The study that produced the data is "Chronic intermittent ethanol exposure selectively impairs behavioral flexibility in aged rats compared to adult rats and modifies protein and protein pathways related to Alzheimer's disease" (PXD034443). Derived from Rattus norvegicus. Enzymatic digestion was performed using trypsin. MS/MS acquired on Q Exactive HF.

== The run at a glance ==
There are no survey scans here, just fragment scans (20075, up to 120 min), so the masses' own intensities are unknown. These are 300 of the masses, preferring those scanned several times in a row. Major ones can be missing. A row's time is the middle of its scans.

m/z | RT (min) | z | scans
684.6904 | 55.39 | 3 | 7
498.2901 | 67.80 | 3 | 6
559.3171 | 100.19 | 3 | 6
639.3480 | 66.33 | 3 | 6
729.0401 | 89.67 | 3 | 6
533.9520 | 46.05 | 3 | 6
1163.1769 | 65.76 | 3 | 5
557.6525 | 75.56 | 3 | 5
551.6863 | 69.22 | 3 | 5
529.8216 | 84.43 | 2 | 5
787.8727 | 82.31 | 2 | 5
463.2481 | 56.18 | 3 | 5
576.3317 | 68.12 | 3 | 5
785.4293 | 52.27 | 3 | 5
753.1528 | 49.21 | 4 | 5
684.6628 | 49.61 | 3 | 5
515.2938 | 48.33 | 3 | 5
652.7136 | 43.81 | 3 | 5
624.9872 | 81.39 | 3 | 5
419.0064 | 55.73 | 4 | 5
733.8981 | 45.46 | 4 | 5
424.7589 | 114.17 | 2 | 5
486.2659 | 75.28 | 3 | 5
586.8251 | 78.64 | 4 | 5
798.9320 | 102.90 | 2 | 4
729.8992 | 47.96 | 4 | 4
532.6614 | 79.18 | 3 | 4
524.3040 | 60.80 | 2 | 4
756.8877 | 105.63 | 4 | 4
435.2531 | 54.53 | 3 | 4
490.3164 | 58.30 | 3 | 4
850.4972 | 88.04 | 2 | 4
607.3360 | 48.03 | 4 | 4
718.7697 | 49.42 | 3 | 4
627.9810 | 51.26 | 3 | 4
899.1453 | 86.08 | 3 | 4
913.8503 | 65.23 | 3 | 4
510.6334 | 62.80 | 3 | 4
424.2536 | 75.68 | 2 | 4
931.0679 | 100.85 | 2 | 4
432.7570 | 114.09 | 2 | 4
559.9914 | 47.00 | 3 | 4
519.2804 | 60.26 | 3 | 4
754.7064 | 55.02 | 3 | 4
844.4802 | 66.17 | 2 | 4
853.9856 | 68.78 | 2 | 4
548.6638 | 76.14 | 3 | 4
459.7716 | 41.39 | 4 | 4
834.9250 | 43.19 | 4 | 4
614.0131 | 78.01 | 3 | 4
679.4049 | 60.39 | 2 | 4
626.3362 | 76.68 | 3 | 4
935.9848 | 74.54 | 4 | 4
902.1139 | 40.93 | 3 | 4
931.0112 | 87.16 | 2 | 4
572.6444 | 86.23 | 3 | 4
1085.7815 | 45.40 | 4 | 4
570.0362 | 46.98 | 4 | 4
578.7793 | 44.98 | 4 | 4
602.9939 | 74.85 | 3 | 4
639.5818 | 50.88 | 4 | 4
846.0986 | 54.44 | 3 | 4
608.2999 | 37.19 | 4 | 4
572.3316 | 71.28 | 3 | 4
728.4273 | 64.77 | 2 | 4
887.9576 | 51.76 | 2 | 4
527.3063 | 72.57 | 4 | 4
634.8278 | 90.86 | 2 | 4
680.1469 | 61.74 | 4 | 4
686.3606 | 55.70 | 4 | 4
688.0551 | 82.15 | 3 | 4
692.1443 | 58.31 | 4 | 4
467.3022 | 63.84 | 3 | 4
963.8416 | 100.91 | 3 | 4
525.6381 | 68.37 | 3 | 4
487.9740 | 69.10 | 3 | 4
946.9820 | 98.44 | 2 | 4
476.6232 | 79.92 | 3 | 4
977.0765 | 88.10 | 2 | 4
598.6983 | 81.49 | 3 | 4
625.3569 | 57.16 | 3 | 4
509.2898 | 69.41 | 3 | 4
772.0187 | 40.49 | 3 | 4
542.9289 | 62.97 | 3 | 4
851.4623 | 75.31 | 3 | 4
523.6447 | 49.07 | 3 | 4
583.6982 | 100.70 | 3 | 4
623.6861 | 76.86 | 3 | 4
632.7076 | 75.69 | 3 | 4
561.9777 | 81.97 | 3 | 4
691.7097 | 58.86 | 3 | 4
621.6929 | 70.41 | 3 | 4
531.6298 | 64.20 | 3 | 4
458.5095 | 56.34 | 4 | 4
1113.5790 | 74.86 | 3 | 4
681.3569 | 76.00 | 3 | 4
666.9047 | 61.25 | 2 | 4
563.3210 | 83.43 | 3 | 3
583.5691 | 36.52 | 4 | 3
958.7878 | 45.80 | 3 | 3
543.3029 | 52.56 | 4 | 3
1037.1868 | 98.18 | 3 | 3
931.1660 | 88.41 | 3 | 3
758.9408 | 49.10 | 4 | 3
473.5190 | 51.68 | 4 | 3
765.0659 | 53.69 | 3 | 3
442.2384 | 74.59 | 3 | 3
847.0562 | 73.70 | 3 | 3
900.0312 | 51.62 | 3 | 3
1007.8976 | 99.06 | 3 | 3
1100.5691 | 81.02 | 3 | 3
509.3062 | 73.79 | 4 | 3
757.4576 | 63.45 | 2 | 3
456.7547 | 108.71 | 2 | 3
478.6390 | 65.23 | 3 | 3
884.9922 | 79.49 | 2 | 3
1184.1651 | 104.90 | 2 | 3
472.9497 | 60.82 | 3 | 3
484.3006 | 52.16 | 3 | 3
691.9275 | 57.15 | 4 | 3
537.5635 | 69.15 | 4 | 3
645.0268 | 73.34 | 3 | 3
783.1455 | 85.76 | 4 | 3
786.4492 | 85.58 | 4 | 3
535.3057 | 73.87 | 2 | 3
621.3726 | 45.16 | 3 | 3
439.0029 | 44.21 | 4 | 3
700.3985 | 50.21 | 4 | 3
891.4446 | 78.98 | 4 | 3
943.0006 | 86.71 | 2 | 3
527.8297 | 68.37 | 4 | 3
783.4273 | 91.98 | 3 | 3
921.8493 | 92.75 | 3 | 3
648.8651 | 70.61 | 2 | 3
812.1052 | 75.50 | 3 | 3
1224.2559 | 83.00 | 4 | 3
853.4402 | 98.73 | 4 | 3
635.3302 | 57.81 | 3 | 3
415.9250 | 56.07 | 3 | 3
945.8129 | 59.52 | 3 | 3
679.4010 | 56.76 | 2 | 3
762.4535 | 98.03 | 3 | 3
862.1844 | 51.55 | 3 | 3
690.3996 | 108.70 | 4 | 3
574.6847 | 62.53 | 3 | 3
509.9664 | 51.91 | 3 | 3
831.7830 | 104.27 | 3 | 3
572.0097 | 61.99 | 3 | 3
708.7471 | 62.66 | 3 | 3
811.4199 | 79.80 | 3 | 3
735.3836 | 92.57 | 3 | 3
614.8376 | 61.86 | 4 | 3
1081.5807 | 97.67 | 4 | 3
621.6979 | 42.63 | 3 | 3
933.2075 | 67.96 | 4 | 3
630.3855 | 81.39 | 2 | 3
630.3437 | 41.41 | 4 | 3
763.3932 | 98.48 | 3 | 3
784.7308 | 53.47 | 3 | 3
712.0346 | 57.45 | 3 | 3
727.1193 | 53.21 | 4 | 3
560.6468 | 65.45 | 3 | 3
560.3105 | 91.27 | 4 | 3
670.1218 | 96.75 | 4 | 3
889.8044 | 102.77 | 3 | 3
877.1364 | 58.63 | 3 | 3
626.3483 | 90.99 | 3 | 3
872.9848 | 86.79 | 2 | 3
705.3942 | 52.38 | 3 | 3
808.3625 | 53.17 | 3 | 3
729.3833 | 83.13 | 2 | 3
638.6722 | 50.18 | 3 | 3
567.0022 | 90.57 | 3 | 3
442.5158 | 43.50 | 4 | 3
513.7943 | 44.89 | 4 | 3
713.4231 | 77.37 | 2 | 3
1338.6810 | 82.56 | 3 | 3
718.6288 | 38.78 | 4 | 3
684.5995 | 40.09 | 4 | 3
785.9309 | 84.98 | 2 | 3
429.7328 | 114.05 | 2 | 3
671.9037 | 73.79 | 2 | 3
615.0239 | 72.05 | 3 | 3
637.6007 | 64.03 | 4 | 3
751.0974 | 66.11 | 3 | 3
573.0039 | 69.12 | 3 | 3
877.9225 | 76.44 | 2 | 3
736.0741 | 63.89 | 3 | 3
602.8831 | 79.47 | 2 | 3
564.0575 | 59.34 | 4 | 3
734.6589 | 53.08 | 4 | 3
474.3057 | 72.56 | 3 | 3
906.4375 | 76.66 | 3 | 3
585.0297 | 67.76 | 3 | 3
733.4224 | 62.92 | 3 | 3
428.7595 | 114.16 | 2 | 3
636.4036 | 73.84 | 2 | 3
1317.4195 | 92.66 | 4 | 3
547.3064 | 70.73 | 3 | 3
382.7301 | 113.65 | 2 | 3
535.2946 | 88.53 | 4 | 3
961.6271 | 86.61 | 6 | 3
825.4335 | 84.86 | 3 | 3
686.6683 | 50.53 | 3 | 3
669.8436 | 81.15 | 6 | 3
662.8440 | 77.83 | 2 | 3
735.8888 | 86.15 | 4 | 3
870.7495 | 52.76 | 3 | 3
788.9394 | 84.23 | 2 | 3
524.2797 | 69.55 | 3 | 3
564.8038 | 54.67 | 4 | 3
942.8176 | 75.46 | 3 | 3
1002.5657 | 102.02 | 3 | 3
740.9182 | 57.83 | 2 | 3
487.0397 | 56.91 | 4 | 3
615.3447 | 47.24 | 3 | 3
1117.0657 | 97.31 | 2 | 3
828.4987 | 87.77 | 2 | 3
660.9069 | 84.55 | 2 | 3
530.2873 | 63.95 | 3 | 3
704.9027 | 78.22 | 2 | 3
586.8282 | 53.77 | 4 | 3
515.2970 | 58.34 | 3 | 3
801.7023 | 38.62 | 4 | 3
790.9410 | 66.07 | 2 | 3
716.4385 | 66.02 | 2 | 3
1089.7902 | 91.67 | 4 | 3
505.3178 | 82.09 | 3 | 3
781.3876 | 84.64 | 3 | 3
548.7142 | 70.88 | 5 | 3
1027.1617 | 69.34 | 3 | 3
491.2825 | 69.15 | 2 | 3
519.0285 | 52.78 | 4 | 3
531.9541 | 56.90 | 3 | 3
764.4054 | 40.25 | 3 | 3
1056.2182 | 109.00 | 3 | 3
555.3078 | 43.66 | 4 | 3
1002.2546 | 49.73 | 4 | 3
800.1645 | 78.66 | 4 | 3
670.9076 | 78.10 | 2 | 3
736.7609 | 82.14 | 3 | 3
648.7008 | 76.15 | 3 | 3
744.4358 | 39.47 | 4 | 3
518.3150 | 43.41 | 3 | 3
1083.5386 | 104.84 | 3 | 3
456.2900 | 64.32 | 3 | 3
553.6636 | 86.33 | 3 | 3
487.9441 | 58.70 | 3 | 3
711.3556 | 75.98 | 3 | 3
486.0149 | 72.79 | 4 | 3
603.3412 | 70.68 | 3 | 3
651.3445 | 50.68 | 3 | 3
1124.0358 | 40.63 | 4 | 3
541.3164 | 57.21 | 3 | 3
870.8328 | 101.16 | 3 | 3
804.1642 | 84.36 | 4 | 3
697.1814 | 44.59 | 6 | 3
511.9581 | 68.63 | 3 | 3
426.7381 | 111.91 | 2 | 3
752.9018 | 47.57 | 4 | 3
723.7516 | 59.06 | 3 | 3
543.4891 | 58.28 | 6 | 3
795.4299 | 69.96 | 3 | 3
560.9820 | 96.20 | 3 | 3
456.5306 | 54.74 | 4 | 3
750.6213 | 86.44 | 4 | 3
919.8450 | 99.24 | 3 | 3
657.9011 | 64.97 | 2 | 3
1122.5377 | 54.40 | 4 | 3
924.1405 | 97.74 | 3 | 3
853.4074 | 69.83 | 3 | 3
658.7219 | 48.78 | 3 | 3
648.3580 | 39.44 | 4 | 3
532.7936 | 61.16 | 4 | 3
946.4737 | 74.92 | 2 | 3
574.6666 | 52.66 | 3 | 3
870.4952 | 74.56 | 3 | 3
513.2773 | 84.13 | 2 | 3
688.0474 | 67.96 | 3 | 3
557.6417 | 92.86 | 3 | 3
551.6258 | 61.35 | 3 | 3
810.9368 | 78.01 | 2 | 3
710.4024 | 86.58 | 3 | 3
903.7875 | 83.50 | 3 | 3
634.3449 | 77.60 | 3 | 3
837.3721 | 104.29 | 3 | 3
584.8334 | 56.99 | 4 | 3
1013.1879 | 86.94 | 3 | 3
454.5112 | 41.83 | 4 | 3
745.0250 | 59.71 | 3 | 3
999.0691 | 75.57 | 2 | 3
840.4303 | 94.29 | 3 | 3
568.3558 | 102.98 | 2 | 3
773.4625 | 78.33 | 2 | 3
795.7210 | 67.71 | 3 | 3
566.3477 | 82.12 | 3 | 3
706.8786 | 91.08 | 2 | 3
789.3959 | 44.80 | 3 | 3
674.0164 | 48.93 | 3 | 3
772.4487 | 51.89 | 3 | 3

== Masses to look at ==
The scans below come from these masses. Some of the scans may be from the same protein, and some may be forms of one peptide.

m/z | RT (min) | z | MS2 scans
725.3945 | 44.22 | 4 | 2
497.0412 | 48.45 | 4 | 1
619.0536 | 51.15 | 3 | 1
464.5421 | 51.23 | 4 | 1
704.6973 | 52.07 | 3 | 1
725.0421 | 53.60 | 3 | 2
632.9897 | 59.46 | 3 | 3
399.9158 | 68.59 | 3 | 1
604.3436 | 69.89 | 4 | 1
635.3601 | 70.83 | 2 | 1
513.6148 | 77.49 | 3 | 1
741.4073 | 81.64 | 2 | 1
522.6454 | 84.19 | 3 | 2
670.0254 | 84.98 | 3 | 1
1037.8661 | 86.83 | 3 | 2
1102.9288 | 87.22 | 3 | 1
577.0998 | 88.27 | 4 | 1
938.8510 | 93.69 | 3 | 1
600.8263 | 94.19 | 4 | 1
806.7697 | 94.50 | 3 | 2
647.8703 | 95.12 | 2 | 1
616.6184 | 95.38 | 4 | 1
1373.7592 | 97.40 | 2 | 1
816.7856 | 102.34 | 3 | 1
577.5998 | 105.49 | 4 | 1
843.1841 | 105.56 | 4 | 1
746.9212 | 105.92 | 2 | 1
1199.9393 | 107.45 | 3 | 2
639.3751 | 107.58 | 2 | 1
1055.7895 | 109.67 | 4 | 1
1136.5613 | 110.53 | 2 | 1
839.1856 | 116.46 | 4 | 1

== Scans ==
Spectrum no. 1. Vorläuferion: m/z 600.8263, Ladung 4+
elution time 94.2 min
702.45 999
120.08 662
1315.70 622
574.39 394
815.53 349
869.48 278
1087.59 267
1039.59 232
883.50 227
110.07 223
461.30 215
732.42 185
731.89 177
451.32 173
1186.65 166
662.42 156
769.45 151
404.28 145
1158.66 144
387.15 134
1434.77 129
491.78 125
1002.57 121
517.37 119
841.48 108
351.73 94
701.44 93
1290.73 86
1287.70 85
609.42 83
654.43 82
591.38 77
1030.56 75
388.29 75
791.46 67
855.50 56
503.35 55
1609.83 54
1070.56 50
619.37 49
Peak assignments: 110.07 Imm-H, 120.08 Imm-F, 451.32 y1, 491.78 b6++, 591.38 y3, 662.42 y4, 731.89 b10++, 732.42 b4, 791.46 y5, 841.48 a5, 869.48 b5, 1039.59 b7, 1158.66 a8, 1186.65 b8, 1287.70 a9, 1315.70 b9, 1609.83 b11
Best candidate: (tmtpro)-QLADHLGFEFFEAS(-h2o)AK(tmtpro) (0.85)

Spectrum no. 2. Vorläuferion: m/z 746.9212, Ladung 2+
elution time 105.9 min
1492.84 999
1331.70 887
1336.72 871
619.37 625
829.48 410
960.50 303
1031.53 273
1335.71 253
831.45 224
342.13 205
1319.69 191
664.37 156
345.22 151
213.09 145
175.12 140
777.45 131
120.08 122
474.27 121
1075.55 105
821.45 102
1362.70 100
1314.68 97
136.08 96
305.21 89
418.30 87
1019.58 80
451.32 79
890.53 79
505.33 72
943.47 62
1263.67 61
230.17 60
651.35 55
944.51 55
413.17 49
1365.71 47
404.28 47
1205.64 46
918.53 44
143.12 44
Peak assignments: 175.12 y1, 305.21 cleaved tag, 345.22 y3, 418.30 b1, 474.27 y4, 664.37 b3, 777.45 b4, 829.48 y7, 890.53 b5, 944.51 y8, 1019.58 b6, 1075.55 y9, 1205.64 b8, 1492.84 precursor
Best candidate: (tmtpro)-LMDLLEEGLR (0.99)

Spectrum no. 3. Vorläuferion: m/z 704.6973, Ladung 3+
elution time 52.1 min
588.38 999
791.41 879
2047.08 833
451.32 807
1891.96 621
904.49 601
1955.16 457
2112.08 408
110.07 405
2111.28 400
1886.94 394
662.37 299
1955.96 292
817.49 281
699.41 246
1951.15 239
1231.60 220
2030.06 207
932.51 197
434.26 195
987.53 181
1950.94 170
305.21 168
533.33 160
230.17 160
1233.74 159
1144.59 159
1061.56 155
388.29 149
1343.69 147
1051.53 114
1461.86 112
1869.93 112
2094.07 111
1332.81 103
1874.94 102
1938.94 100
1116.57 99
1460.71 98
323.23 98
Peak assignments: 110.07 Imm-H, 305.21 cleaved tag, 434.26 b1, 451.32 y1, 533.33 b2, 588.38 y2, 662.37 b3, 699.41 y3-NH3, 791.41 b4, 817.49 y4, 904.49 b5, 932.51 y5, 987.53 b6-CH4SO, 1051.53 b6, 1061.56 y6, 1116.57 b7-CH4SO, 1144.59 y7-CH4SO, 1231.60 b8-CH4SO, 1460.71 b10-CH4SO, 2112.08 precursor
Best candidate: (tmtpro)-EVEELM(ox)EDTQHK(tmtpro) (0.99)

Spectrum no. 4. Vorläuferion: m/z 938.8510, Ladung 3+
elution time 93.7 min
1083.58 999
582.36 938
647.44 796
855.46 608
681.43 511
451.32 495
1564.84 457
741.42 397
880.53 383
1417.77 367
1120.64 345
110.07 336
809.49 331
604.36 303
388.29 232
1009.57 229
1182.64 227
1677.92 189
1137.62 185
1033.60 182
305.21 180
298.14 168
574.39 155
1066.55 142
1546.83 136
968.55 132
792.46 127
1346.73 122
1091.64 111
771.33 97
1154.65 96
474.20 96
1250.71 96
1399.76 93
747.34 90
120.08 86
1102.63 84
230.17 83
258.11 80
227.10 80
Peak assignments: 120.08 Imm-F, 227.10 internal PE, 258.11 internal QE, 298.14 internal PEA, 305.21 cleaved tag, 451.32 y1, 474.20 internal PGTMS, 582.36 y2, 647.44 b3, 681.43 y3, 792.46 y4-NH3, 809.49 y4, 880.53 y5, 1009.57 y6, 1033.60 b7, 1102.63 b8-H2O, 1120.64 b8, 1137.62 y7, 1250.71 y8, 1346.73 b10, 1399.76 b11-H2O, 1417.77 b11, 1546.83 b12-H2O, 1564.84 b12, 1677.92 b13
Best candidate: TLK(tmtpro)PGTMSPEAFLQEAQVMK(tmtpro) (0.99)

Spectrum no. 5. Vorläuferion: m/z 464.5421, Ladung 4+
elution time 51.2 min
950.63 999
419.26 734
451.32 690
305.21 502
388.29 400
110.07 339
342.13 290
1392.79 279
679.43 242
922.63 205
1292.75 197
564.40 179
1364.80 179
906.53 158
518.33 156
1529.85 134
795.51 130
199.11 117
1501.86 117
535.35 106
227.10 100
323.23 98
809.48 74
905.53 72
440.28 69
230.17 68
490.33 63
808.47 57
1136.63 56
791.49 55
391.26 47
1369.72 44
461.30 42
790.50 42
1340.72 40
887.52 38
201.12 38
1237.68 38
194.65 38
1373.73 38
Peak assignments: 199.11 internal PE-CO, 227.10 internal PE, 305.21 cleaved tag, 342.13 internal PED, 391.26 a1, 419.26 b1, 451.32 y1, 490.33 a2, 518.33 b2, 564.40 y2, 679.43 y3, 808.47 y4, 887.52 y5-H2O, 905.53 y5, 922.63 a3, 950.63 b3
Best candidate: (tmtpro)-NVK(tmtpro)PEDIK(tmtpro) (0.99)

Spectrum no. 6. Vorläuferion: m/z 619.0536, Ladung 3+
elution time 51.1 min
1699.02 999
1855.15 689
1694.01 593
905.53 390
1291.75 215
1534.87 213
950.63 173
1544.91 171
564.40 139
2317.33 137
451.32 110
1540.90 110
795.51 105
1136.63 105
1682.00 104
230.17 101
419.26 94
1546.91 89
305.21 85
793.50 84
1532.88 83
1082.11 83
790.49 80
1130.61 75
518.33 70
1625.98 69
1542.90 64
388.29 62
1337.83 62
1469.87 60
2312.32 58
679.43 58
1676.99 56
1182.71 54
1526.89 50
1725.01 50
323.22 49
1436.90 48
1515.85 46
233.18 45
The same neutral mass as scan 5, at another charge and at about the same time. The peaks in common include that scan's b1, b2, b3, y1, y2, y3 and y5.
Peak assignments: 305.21 cleaved tag, 419.26 b1, 451.32 y1, 518.33 b2, 564.40 y2, 679.43 y3, 905.53 y5, 950.63 b3, 1291.75 b6, 1337.83 y6, 1436.90 y7, 1855.15 precursor
Best candidate: (tmtpro)-NVK(tmtpro)PEDIK(tmtpro) (0.99)

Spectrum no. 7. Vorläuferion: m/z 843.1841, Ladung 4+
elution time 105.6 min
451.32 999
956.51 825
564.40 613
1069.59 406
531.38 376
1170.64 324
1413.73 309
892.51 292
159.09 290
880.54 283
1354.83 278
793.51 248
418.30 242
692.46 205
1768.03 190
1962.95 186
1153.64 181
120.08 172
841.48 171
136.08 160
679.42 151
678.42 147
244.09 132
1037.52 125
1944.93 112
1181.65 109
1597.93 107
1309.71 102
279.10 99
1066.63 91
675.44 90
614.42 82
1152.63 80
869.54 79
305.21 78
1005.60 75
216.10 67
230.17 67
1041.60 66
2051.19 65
Peak assignments: 120.08 Imm-F, 136.08 Imm-Y, 159.09 Imm-W, 216.10 internal TN, 244.09 internal NE, 279.10 internal YD, 305.21 cleaved tag, 418.30 b1, 451.32 y1, 531.38 b2, 564.40 y2, 614.42 b3-CH4SO, 675.44 y3-NH3, 678.42 b3, 692.46 y3, 793.51 y4, 841.48 b4, 880.54 y5, 892.51 b5-CH4SO, 956.51 b5, 1005.60 b6-CH4SO, 1041.60 a6, 1066.63 y6, 1069.59 b6, 1152.63 b7-H2O, 1170.64 b7, 1181.65 y7, 1309.71 y8, 1413.73 b9, 1944.93 b14-NH3
Best candidate: (tmtpro)-ILM(ox)YDITNEESFNAVQDWSTQIK(tmtpro) (0.99)

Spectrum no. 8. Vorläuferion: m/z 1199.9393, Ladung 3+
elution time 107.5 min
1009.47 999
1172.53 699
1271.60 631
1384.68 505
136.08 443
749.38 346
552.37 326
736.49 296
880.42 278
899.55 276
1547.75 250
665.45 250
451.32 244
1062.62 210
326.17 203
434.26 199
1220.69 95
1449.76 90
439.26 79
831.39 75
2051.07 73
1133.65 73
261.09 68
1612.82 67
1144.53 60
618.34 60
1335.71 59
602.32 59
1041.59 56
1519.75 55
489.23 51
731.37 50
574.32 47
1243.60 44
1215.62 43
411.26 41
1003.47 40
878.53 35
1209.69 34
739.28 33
Peak assignments: 136.08 Imm-Y, 261.09 internal ME, 326.17 internal PLD, 434.26 b1, 439.26 internal PLDL, 451.32 y1, 489.23 internal YPLD, 552.37 y2, 602.32 internal PLDLY, 618.34 b3, 665.45 y3, 731.37 b4-H2O, 736.49 y4, 739.28 internal PSMMEY, 749.38 b4, 880.42 b5, 899.55 y5, 1009.47 b6, 1062.62 y6, 1133.65 y7, 1144.53 a7, 1172.53 b7, 1220.69 y8, 1243.60 a8, 1271.60 b8, 1335.71 y9, 1384.68 b9, 1449.76 y10, 1519.75 a10, 1547.75 b10, 1612.82 y11, 2051.07 y15
Best candidate: (tmtpro)-EPSMMEYVLYPLDLYNDSAYYALTK(tmtpro) (0.99)

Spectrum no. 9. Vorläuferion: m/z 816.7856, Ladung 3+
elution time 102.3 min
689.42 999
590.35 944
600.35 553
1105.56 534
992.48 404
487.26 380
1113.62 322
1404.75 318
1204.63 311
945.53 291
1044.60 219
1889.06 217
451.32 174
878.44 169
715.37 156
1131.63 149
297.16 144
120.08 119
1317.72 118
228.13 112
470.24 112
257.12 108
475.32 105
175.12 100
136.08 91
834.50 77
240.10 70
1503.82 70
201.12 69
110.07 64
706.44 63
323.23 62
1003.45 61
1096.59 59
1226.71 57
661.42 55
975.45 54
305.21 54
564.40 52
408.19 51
Peak assignments: 136.08 Imm-Y, 175.12 y1, 201.12 internal SL, 228.13 internal VQ, 257.12 internal QQ, 305.21 cleaved tag, 470.24 y4-NH3, 475.32 b2, 487.26 y4, 590.35 b3, 600.35 y5, 661.42 a4, 689.42 b4, 715.37 y6, 878.44 y7, 945.53 b6, 975.45 y8-NH3, 992.48 y8, 1044.60 b7, 1105.56 y9, 1113.62 b8-H2O, 1131.63 b8, 1204.63 y10, 1226.71 b9-H2O, 1317.72 y11, 1404.75 y12, 1503.82 y13
Best candidate: (tmtpro)-GIDVQQVSLVINYDLPTNR (0.99)

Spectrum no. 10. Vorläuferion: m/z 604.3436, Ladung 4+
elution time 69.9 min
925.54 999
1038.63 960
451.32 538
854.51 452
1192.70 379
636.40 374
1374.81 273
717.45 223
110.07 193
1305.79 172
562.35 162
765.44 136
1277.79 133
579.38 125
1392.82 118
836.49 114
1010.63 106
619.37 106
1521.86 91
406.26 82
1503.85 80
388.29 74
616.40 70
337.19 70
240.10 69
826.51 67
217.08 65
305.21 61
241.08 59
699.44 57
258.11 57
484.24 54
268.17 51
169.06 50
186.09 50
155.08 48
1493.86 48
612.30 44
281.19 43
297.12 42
Peak assignments: 110.07 Imm-H, 155.08 internal PG, 186.09 internal GQ, 217.08 internal SE, 240.10 internal EQ-H2O, 258.11 internal EQ, 268.17 internal LPG, 305.21 cleaved tag, 406.26 b1, 451.32 y1, 484.24 internal PGLSE, 562.35 y2-NH3, 579.38 y2, 612.30 internal PGLSEQ, 616.40 b3, 619.37 y3-NH3, 636.40 y3, 699.44 b4-H2O, 717.45 b4, 765.44 y4, 826.51 a5, 836.49 b5-H2O, 854.51 b5, 925.54 b6, 1010.63 a7, 1038.63 b7, 1192.70 b9, 1277.79 a10, 1305.79 b10, 1374.81 b11-H2O, 1392.82 b11, 1493.86 a12, 1503.85 b12-H2O, 1521.86 b12
Best candidate: (tmtpro)-TPLTHALPGLSEQEGQK(tmtpro) (0.99)

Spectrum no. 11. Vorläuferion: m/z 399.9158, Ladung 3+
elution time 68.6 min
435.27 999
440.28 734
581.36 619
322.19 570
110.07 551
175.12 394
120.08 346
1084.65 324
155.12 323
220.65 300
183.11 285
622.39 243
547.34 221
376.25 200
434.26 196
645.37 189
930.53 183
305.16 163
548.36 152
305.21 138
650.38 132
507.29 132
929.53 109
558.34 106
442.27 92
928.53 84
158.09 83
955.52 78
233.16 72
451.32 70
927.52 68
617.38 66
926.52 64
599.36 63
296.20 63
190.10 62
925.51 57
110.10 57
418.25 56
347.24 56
Peak assignments: 120.08 Imm-F, 155.12 internal S(-h2o)L-CO, 158.09 y1-NH3, 175.12 y1, 183.11 internal S(-h2o)L, 296.20 internal S(-h2o)LL, 305.16 y2-NH3, 305.21 cleaved tag, 322.19 y2, 418.25 y3-NH3, 435.27 y3, 548.36 y4, 581.36 b2, 617.38 y5, 622.39 a3, 650.38 b3
Best candidate: (tmtpro)-LYS(-h2o)LLFR (0.90)

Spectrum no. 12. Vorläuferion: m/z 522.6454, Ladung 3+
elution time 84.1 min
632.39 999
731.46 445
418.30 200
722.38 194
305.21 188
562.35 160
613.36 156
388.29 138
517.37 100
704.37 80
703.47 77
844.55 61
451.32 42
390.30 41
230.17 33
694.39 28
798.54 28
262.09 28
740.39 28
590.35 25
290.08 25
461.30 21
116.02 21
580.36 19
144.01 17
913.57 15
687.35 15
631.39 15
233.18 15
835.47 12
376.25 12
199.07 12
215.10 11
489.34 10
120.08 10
Peak assignments: 215.10 internal VD, 305.21 cleaved tag, 390.30 a1, 418.30 b1, 451.32 y1, 517.37 b2, 562.35 y2, 632.39 b3, 703.47 a4, 704.37 y3-H2O, 722.38 y3, 731.46 b4, 835.47 y4, 844.55 b5
Best candidate: (tmtpro)-LVDVIC(cam)E(-h2o)K(tmtpro) (0.90)

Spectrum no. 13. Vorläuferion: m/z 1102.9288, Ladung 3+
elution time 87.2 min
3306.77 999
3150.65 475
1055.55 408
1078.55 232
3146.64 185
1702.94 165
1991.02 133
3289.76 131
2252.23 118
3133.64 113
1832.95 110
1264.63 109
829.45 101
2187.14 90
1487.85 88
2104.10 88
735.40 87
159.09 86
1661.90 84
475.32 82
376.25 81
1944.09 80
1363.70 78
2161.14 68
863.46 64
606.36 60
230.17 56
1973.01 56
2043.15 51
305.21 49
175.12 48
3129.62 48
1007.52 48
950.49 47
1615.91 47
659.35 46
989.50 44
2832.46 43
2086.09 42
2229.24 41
Peak assignments: 159.09 Imm-W, 175.12 y1, 305.21 cleaved tag, 376.25 b1, 475.32 b2, 606.36 b3, 659.35 y5, 735.40 b4, 829.45 y7, 863.46 b5, 950.49 b6, 989.50 b7-H2O, 1007.52 b7, 1055.55 y9, 1078.55 b8, 1264.63 b9, 1363.70 b10, 1487.85 y10, 1615.91 y11, 1702.94 y12, 1944.09 y14, 2043.15 y15, 2229.24 y16, 2252.23 b15, 2832.46 y22, 3306.77 precursor
Best candidate: (tmtpro)-AVMEQSGAWVQLSQK(tmtpro)PEGINLQER (0.99)

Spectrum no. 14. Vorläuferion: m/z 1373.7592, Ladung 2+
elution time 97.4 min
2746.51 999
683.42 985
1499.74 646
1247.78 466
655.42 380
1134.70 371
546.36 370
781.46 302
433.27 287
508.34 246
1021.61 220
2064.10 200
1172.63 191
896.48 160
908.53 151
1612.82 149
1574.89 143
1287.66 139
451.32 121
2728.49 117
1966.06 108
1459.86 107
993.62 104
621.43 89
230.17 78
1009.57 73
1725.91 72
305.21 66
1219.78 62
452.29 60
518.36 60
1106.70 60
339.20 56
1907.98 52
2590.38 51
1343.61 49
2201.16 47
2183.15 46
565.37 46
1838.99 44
Peak assignments: 305.21 cleaved tag, 339.20 internal PQL, 433.27 b1, 451.32 y1, 452.29 internal PQLL, 508.34 y2, 518.36 a2, 546.36 b2, 565.37 internal PQLLL, 621.43 y3, 655.42 a3, 683.42 b3, 781.46 y4, 896.48 y5, 908.53 b5, 993.62 a6, 1009.57 y6, 1021.61 b6, 1106.70 a7, 1134.70 b7, 1172.63 y7, 1219.78 a8, 1247.78 b8, 1287.66 y8, 1459.86 b10, 1499.74 y10, 1574.89 b11, 1612.82 y11, 1725.91 y12, 1838.99 y13, 1966.06 b14, 2064.10 y15, 2183.15 y16-H2O, 2201.16 y16, 2746.51 precursor
Best candidate: (tmtpro)-QLHPQLLLPDDYLDC(cam)LGK(tmtpro) (0.99)

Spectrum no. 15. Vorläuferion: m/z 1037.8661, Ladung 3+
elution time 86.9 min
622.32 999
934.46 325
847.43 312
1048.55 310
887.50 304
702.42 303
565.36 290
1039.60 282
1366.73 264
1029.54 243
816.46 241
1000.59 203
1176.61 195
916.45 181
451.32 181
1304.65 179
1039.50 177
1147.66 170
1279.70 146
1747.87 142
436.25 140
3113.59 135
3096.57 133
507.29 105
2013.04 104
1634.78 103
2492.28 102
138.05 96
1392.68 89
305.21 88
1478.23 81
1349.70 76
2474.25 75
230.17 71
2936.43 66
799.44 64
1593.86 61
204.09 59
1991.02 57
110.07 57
Peak assignments: 110.07 Imm-H, 305.21 cleaved tag, 436.25 b1, 451.32 y1, 507.29 b2, 565.36 y2, 622.32 b3, 702.42 y3, 799.44 y4-NH3, 816.46 y4, 847.43 b5, 887.50 y5, 916.45 b6-H2O, 934.46 b6, 1000.59 y6, 1029.54 b7-H2O, 1147.66 y7, 1304.65 b9
Best candidate: (tmtpro)-MADPQSIQESQNLSMFLANHNK(tmtpro) (0.99)

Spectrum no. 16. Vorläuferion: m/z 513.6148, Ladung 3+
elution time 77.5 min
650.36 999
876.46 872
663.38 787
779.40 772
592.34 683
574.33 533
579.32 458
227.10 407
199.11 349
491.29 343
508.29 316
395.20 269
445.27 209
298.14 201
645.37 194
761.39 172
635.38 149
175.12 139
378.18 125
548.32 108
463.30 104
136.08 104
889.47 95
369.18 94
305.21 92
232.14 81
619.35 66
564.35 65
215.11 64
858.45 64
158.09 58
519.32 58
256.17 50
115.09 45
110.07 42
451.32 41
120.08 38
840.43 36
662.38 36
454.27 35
Peak assignments: 136.08 Imm-Y, 158.09 y1-NH3, 175.12 y1, 199.11 internal PE-CO, 215.11 y2-NH3, 227.10 internal PE, 232.14 y2, 256.17 internal AAL, 298.14 internal APE, 305.21 cleaved tag, 369.18 internal APEA, 378.18 y3-NH3, 395.20 y3, 463.30 a1, 491.29 b1, 508.29 y4, 564.35 a2, 574.33 b2-H2O, 579.32 y5, 592.34 b2, 635.38 a3, 645.37 b3-H2O, 650.36 y6, 663.38 b3, 761.39 y7-H2O, 779.40 y7, 858.45 y8-H2O, 876.46 y8, 889.47 b5
Best candidate: (tmtpro)-WTAPEAALYGR (0.99)

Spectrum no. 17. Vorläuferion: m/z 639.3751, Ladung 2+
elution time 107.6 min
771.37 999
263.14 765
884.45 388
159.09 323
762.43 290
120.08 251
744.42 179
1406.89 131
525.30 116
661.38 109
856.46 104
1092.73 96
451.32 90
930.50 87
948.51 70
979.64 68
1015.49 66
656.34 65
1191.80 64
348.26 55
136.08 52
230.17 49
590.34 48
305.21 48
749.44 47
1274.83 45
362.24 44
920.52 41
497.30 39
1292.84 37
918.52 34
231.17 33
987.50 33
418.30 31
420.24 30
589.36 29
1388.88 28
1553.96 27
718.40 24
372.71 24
Peak assignments: 159.09 Imm-W, 231.17 y2, 305.21 cleaved tag, 420.24 b1, 590.34 b3, 661.38 b4, 744.42 b5-H2O, 762.43 b5, 920.52 a6, 930.50 b6-H2O, 948.51 b6
Best candidate: (tmtpro)-DLGATWVVL (0.99)

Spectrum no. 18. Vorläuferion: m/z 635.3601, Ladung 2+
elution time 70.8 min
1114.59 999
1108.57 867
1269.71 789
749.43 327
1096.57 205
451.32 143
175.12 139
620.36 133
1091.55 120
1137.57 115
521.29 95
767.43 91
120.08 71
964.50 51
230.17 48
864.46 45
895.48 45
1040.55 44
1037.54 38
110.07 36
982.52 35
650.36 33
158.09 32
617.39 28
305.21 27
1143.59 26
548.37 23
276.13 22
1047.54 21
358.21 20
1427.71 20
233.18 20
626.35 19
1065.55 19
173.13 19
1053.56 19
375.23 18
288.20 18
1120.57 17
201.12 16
Peak assignments: 120.08 Imm-F, 158.09 y1-NH3, 175.12 y1, 288.20 y2, 305.21 cleaved tag, 358.21 y3-NH3, 375.23 y3, 521.29 b2, 620.36 b3, 626.35 precursor-H2O++, 650.36 y5, 749.43 y6, 767.43 b4, 864.46 y7, 895.48 b5, 964.50 b6-H2O, 982.52 b6, 1269.71 precursor
Best candidate: (tmtpro)-TDVFQSLR (0.99)

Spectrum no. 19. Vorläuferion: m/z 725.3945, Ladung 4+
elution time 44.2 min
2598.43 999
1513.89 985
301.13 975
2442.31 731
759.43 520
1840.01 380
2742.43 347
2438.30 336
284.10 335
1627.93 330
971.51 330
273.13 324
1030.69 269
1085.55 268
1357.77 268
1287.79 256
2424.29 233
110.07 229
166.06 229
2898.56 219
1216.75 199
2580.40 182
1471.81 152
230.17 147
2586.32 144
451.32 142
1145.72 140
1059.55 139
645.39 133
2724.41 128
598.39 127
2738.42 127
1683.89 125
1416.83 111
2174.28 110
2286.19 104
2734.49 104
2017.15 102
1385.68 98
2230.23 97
Peak assignments: 110.07 Imm-H, 273.13 a2, 301.13 b2, 451.32 y1, 598.39 y2, 645.39 internal PDK(tmtpro), 759.43 internal PDK(tmtpro)N, 971.51 internal PDK(tmtpro)NPD, 1030.69 y3, 1059.55 b6, 1145.72 y4, 1216.75 y5, 1287.79 y6, 1385.68 b9, 1416.83 y7, 1513.89 y8, 1627.93 y9, 1840.01 y11, 2598.43 y15, 2898.56 precursor
Best candidate: YHPDK(tmtpro)NPDNPEAADK(tmtpro)FK(tmtpro) (0.99)

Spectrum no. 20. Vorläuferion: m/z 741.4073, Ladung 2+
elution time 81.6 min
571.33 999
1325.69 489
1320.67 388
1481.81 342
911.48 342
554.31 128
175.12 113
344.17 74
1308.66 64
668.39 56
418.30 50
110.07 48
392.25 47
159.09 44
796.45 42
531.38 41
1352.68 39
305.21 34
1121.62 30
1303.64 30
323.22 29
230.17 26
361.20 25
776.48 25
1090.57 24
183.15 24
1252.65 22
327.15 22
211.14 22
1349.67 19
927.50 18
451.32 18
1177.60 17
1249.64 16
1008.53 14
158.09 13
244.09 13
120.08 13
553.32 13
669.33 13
Peak assignments: 158.09 y1-NH3, 159.09 Imm-W, 175.12 y1, 183.15 internal PI-CO, 211.14 internal PI, 244.09 internal QD, 305.21 cleaved tag, 344.17 y2-NH3, 361.20 y2, 392.25 b1, 553.32 y4-H2O, 554.31 y4-NH3, 571.33 y4, 668.39 b3, 669.33 y5-NH3, 796.45 b4, 911.48 b5, 927.50 y7, 1008.53 b6, 1090.57 y8, 1121.62 b7, 1481.81 precursor
Best candidate: (tmtpro)-SYLQDPIWR (0.99)

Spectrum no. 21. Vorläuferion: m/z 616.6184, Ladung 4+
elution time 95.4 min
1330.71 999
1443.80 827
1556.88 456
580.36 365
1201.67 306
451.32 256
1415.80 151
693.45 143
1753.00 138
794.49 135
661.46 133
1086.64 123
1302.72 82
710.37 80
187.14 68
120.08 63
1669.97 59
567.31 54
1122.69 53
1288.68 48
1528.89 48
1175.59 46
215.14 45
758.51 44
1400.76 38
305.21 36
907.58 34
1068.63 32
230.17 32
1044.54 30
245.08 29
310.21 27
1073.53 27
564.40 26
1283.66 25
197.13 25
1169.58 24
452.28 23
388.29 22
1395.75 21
Peak assignments: 120.08 Imm-F, 187.14 internal LT-CO, 197.13 internal LT-H2O, 215.14 internal LT, 245.08 internal DE, 305.21 cleaved tag, 451.32 y1, 452.28 b1, 567.31 b2, 580.36 y2, 693.45 y3, 794.49 y4, 907.58 y5, 1068.63 b4-H2O, 1086.64 b4, 1201.67 b5, 1302.72 a6, 1330.71 b6, 1415.80 a7, 1443.80 b7, 1528.89 a8, 1556.88 b8, 1669.97 b9, 1753.00 b10-H2O
Best candidate: (tmtpro)-FDSK(tmtpro)DEILLTLEK(tmtpro) (0.99)

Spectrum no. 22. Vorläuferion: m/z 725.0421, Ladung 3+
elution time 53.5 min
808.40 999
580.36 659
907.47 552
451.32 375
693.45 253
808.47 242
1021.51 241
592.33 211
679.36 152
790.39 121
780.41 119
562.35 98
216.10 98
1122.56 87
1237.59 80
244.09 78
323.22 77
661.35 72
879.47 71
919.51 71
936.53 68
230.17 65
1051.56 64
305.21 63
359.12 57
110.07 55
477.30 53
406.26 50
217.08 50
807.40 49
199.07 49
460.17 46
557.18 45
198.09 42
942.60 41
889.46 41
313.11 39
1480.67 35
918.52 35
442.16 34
Peak assignments: 198.09 internal NT-H2O, 199.07 internal SE-H2O, 216.10 internal NT, 217.08 internal SE, 244.09 internal DQ, 305.21 cleaved tag, 359.12 internal DQD, 406.26 b1, 451.32 y1, 460.17 internal TDQD, 477.30 b2, 562.35 y2-H2O, 580.36 y2, 592.33 b3, 661.35 b4-H2O, 679.36 b4, 693.45 y3, 780.41 a5, 790.39 b5-H2O, 808.40 b5, 808.47 y4, 879.47 a6, 889.46 b6-H2O, 907.47 b6, 918.52 y5-H2O, 919.51 y5-NH3, 936.53 y5, 1021.51 b7, 1051.56 y6, 1122.56 b8, 1237.59 b9, 1480.67 b11
Best candidate: (tmtpro)-TADSEVNTDQDIEK(tmtpro) (0.99)

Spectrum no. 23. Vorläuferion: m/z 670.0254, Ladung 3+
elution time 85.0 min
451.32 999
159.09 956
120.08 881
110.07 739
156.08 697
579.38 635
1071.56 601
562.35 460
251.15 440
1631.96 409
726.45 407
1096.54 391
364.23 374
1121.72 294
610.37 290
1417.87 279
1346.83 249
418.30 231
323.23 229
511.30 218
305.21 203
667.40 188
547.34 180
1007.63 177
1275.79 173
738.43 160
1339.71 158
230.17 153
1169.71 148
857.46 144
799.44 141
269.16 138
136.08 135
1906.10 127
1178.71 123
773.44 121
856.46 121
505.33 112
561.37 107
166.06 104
Peak assignments: 110.07 Imm-H, 120.08 Imm-F, 159.09 Imm-W, 251.15 b2, 305.21 cleaved tag, 364.23 b3, 451.32 y1, 511.30 b4, 561.37 y2-H2O, 562.35 y2-NH3, 579.38 y2, 610.37 b5, 726.45 y3, 738.43 b6, 1096.54 b9
Best candidate: IHLFVQQDDWFQK(tmtpro) (0.99)

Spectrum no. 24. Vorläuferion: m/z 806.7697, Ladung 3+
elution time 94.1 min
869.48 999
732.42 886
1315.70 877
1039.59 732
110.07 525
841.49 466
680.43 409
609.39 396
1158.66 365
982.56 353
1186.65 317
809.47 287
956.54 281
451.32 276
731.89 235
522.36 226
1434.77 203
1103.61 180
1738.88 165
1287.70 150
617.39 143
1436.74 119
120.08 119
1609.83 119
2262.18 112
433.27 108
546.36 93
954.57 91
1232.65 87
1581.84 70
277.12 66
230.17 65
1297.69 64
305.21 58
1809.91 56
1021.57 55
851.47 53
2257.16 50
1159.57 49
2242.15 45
Against scan 1, this peptide measures about 18.01 Da heavier. The peaks in common include scan 1's b4, b5, b7, b8, b9, b10++, b11 and y1. Shifted by that mass: that scan's y3 to 609.39, y4 to 680.43, y5 to 809.47.
Peak assignments: 110.07 Imm-H, 120.08 Imm-F, 277.12 internal FE, 305.21 cleaved tag, 433.27 b1, 451.32 y1, 522.36 y2, 546.36 b2, 609.39 y3, 617.39 b3, 680.43 y4, 731.89 b10++, 732.42 b4, 809.47 y5, 841.49 a5, 851.47 b5-H2O, 869.48 b5, 954.57 a6, 956.54 y6, 982.56 b6, 1021.57 b7-H2O, 1039.59 b7, 1103.61 y7, 1158.66 a8, 1186.65 b8, 1232.65 y8, 1287.70 a9, 1297.69 b9-H2O, 1315.70 b9, 1436.74 y10, 1581.84 a11, 1609.83 b11, 1738.88 b12, 1809.91 b13
Best candidate: (tmtpro)-QLADHLGFEFFEASAK(tmtpro) (0.99)

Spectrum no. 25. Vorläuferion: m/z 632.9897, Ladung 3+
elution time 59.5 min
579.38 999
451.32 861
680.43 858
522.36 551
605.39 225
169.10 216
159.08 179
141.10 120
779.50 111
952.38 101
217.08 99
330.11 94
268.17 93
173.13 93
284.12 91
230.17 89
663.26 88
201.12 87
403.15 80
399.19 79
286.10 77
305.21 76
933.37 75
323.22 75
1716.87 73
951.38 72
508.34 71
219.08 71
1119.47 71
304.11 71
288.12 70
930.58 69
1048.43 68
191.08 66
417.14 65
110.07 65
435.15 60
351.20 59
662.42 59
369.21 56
Peak assignments: 141.10 internal PA-CO, 159.08 internal TG, 169.10 internal PA, 173.13 internal SL-CO, 191.08 a2, 201.12 internal SL, 217.08 internal SE, 219.08 b2, 268.17 internal PAV, 284.12 internal ADP, 286.10 internal SES-H2O, 288.12 internal DTA, 304.11 internal SES, 305.21 cleaved tag, 330.11 b3-H2O, 369.21 internal PAVT, 403.15 internal DTAD, 417.14 b4-H2O, 435.15 b4, 451.32 y1, 522.36 y2, 579.38 y3, 662.42 y4-H2O, 663.26 b6, 680.43 y4, 779.50 y5
Best candidate: MSESLDTADPAVTGAK(tmtpro) (0.99)

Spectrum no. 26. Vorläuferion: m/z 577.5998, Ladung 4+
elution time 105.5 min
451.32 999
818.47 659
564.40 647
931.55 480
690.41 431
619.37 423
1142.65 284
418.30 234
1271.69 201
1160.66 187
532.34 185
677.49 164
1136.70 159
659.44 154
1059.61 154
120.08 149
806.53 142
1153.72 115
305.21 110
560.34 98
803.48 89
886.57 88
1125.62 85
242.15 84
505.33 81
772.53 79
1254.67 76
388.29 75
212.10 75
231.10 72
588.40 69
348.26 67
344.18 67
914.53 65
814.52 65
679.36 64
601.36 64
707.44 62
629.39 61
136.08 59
Peak assignments: 231.10 internal TE, 242.15 internal QL, 305.21 cleaved tag, 344.18 internal TEL, 418.30 b1, 451.32 y1, 505.33 b2, 564.40 y2, 601.36 b3-H2O, 619.37 b3, 677.49 y3, 690.41 b4, 806.53 y4, 818.47 b5, 914.53 b6-NH3, 931.55 b6, 1059.61 b7, 1142.65 b8-H2O, 1160.66 b8, 1271.69 b9-H2O
Best candidate: (tmtpro)-ISNAQLQTELVEILK(tmtpro) (0.99)

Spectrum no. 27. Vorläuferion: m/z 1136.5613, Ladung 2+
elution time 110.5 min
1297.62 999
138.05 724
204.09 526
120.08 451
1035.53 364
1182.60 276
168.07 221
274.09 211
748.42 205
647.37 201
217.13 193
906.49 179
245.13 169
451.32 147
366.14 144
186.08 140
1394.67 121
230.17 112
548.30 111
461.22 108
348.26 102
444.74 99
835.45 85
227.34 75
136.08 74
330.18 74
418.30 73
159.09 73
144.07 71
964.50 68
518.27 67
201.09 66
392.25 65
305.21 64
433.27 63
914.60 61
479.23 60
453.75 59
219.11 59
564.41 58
Peak assignments: -
Best candidate: no reliable match

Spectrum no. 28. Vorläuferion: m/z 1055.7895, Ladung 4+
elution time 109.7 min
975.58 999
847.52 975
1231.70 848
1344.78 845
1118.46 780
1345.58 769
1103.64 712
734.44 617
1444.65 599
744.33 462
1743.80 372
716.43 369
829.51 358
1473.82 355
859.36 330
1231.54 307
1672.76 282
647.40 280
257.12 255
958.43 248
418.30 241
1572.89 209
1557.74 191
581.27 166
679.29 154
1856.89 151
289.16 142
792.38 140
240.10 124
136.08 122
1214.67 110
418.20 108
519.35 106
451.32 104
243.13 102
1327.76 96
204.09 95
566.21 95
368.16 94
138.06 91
Peak assignments: 136.08 Imm-Y, 243.13 internal LE, 257.12 internal QQ, 289.16 y2, 418.20 y3, 418.30 b1, 519.35 b2, 581.27 y4, 647.40 b3, 716.43 b4-H2O, 734.44 b4, 744.33 y5, 829.51 b5-H2O, 847.52 b5, 859.36 y6, 958.43 y7, 975.58 b6, 1103.64 b7, 1118.46 y8, 1214.67 b8-NH3, 1231.54 y9, 1231.70 b8, 1327.76 b9-NH3, 1344.78 b9, 1345.58 y10, 1444.65 y11, 1473.82 b10, 1557.74 y12, 1572.89 b11, 1672.76 y13, 1743.80 y14, 1856.89 y15
Best candidate: (tmtpro)-ITQSLQQQLEVISGYEELLADIVNLC(cam)VDYYENR (0.99)

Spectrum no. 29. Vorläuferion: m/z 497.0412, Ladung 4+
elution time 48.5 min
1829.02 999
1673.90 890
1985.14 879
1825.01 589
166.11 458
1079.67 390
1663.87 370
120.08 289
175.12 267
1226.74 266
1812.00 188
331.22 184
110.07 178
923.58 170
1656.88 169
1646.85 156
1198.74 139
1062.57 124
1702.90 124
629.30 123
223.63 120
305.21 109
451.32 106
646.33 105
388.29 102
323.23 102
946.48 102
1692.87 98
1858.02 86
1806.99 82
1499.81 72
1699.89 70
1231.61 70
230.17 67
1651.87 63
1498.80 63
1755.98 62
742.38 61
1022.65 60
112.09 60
Peak assignments: 112.09 Imm-R-NH3, 120.08 Imm-F, 166.11 y2++, 175.12 y1, 223.63 y3++, 305.21 cleaved tag, 331.22 y2, 629.30 y5-NH3, 646.33 y5, 742.38 y6-NH3, 923.58 b3, 946.48 y8-NH3, 1022.65 b4, 1062.57 y9, 1079.67 b5, 1198.74 a6, 1226.74 b6, 1231.61 y11-NH3, 1985.14 precursor
Best candidate: (tmtpro)-K(tmtpro)GEVGFLAEDRR (0.99)

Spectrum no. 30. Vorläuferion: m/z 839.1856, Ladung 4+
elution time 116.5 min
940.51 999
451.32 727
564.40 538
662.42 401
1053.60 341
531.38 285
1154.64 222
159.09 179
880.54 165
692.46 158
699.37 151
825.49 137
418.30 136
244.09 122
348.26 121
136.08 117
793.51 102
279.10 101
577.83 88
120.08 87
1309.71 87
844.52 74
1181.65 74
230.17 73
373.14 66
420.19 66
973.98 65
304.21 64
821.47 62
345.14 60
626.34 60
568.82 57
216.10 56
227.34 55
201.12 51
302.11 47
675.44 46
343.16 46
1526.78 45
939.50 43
Against scan 7, this peptide measures about 15.99 Da lighter. Shared peaks include scan 7's b2, y1, y2, y3, y4, y5, y7 and y8. Moved by the same mass: that scan's b3 to 662.42, b4 to 825.49, b5 to 940.51, b6 to 1053.60, b7 to 1154.64.
Peak assignments: 120.08 Imm-F, 136.08 Imm-Y, 159.09 Imm-W, 216.10 internal TN, 244.09 internal NE, 279.10 internal YD, 302.11 internal DW, 343.16 internal VQD, 345.14 internal TNE, 373.14 internal NEE, 418.30 b1, 420.19 internal SFNA, 451.32 y1, 531.38 b2, 564.40 y2, 662.42 b3, 675.44 y3-NH3, 692.46 y3, 793.51 y4, 825.49 b4, 880.54 y5, 940.51 b5, 1053.60 b6, 1154.64 b7, 1181.65 y7, 1309.71 y8, 1526.78 b10
Best candidate: (tmtpro)-ILMYDITNEESFNAVQDWSTQIK(tmtpro) (0.99)

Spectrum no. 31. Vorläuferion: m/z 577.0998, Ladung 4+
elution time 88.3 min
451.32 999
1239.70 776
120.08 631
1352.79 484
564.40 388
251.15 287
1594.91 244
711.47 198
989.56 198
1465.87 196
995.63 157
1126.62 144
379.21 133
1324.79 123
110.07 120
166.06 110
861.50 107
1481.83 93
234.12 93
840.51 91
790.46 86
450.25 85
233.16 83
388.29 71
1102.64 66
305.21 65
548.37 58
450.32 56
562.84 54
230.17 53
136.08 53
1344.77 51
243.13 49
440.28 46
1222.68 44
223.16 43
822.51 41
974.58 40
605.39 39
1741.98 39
Peak assignments: 110.07 Imm-H, 120.08 Imm-F, 223.16 a2, 243.13 internal LE, 251.15 b2, 305.21 cleaved tag, 379.21 b3, 450.25 b4, 451.32 y1, 562.84 b7++, 564.40 y2, 711.47 y3, 790.46 internal LK(tmtpro)ED, 822.51 y4-H2O, 840.51 y4, 995.63 b6, 1222.68 b8-NH3, 1239.70 b8, 1324.79 a9, 1352.79 b9, 1465.87 b10, 1594.91 b11, 1741.98 b12
Best candidate: IHQALK(tmtpro)EDILEFIK(tmtpro) (0.99)

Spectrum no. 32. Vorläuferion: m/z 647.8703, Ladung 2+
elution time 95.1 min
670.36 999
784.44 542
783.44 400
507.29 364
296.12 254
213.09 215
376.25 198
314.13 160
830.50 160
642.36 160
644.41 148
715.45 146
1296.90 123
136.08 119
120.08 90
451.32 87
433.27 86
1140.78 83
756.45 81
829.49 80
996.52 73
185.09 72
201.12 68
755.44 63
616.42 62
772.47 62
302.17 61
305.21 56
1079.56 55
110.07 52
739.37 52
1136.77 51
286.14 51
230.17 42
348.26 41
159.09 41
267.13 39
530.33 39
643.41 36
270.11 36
Peak assignments: 120.08 Imm-F, 267.13 y2, 305.21 cleaved tag, 348.26 a1, 376.25 b1, 433.27 b2, 530.33 b3, 643.41 b4
Best candidate: (tmtpro)-AGPLAGGVTTF (0.55)

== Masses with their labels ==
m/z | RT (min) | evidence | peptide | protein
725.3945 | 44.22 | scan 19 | YHPDK(tmtpro)NPDNPEAADK(tmtpro)FK(tmtpro) | Dnajc5
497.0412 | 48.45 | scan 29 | (tmtpro)-K(tmtpro)GEVGFLAEDRR | Ighmbp2
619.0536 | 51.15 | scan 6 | (tmtpro)-NVK(tmtpro)PEDIK(tmtpro) | Pmpca
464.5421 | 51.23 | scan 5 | (tmtpro)-NVK(tmtpro)PEDIK(tmtpro) | Pmpca
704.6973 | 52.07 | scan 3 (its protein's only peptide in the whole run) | (tmtpro)-EVEELM(ox)EDTQHK(tmtpro) | Dkk3 (rests on one peptide)
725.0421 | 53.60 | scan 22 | (tmtpro)-TADSEVNTDQDIEK(tmtpro) | Rnf214
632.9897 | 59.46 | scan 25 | MSESLDTADPAVTGAK(tmtpro) | Rab3a
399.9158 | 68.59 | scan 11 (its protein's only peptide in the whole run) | (tmtpro)-LYS(-h2o)LLFR | Uqcr10 (rests on one peptide)
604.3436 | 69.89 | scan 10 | (tmtpro)-TPLTHALPGLSEQEGQK(tmtpro) | a variant or close relative of Gpc1
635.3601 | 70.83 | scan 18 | (tmtpro)-TDVFQSLR | Cyfip2
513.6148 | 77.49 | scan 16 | (tmtpro)-WTAPEAALYGR | Src (or a close relative)
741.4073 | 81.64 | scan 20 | (tmtpro)-SYLQDPIWR | Cyfip2
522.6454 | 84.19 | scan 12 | (tmtpro)-LVDVIC(cam)E(-h2o)K(tmtpro) | Rab3a
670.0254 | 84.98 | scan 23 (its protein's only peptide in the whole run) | IHLFVQQDDWFQK(tmtpro) | Elp2 (rests on one peptide)
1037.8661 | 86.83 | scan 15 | (tmtpro)-MADPQSIQESQNLSMFLANHNK(tmtpro) | a variant or close relative of Cyfip2
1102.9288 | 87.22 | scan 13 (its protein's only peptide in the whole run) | (tmtpro)-AVMEQSGAWVQLSQK(tmtpro)PEGINLQER | Nova2 (rests on one peptide)
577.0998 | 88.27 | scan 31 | IHQALK(tmtpro)EDILEFIK(tmtpro) | Cul5
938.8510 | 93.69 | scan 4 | TLK(tmtpro)PGTMSPEAFLQEAQVMK(tmtpro) | Src
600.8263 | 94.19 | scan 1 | (tmtpro)-QLADHLGFEFFEAS(-h2o)AK(tmtpro) | Rab3a
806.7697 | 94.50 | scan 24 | (tmtpro)-QLADHLGFEFFEASAK(tmtpro) | Rab3a
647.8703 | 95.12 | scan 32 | (tmtpro)-AGPLAGGVTTF (uncertain) | Src, if the peptide is right
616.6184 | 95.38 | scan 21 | (tmtpro)-FDSK(tmtpro)DEILLTLEK(tmtpro) | Pmpca
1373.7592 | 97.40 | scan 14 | (tmtpro)-QLHPQLLLPDDYLDC(cam)LGK(tmtpro) | Gpc1
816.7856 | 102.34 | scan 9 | (tmtpro)-GIDVQQVSLVINYDLPTNR | Eif4a2
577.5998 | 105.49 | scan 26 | (tmtpro)-ISNAQLQTELVEILK(tmtpro) | Cul5
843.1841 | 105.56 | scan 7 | (tmtpro)-ILM(ox)YDITNEESFNAVQDWSTQIK(tmtpro) | Rab3a (or a close relative)
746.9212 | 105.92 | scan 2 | (tmtpro)-LMDLLEEGLR | Rars1
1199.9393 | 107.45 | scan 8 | (tmtpro)-EPSMMEYVLYPLDLYNDSAYYALTK(tmtpro) | Cyfip2
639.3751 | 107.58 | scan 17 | (tmtpro)-DLGATWVVL | Tpi1
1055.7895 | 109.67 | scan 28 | (tmtpro)-ITQSLQQQLEVISGYEELLADIVNLC(cam)VDYYENR | a variant or close relative of Cyfip2
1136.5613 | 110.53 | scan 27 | unknown | -
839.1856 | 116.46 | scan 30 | (tmtpro)-ILMYDITNEESFNAVQDWSTQIK(tmtpro) | Rab3a (or a close relative)

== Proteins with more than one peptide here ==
- Scans 1, 7, 12, 24, 25 and 30: 4 peptides of Ras-related protein Rab-3A (Rab3a, P63012). These scans cover residues 99-121, 152-167 and 179-202 of its 220 residues. 1 of the peptides could also come from a close relative.
- Scans 4 and 16: 2 peptides of Proto-oncogene tyrosine-protein kinase Src (Src, Q9WUD9). These scans cover residues 299-318 and 431-441 of its 536 residues. 1 of the peptides could also come from a close relative. Scan 32 may belong here too.
- Scans 5, 6 and 21: 2 peptides of Mitochondrial-processing peptidase subunit alpha (Pmpca, P20069). These scans cover residues 122-134 and 470-477 of its 524 residues.
- Scans 8, 15, 18, 20 and 28: 5 peptides of Cytoplasmic FMR1-interacting protein (Cyfip2, D3ZX82) or of its close relatives.
- Scans 10 and 14: 2 peptides of Glypican-1 (Gpc1, P35053) or of its close relatives.
- Scans 26 and 31: 2 peptides of Cullin-5 (Cul5, Q9JJ31). These scans cover residues 61-74 and 729-743 of its 780 residues.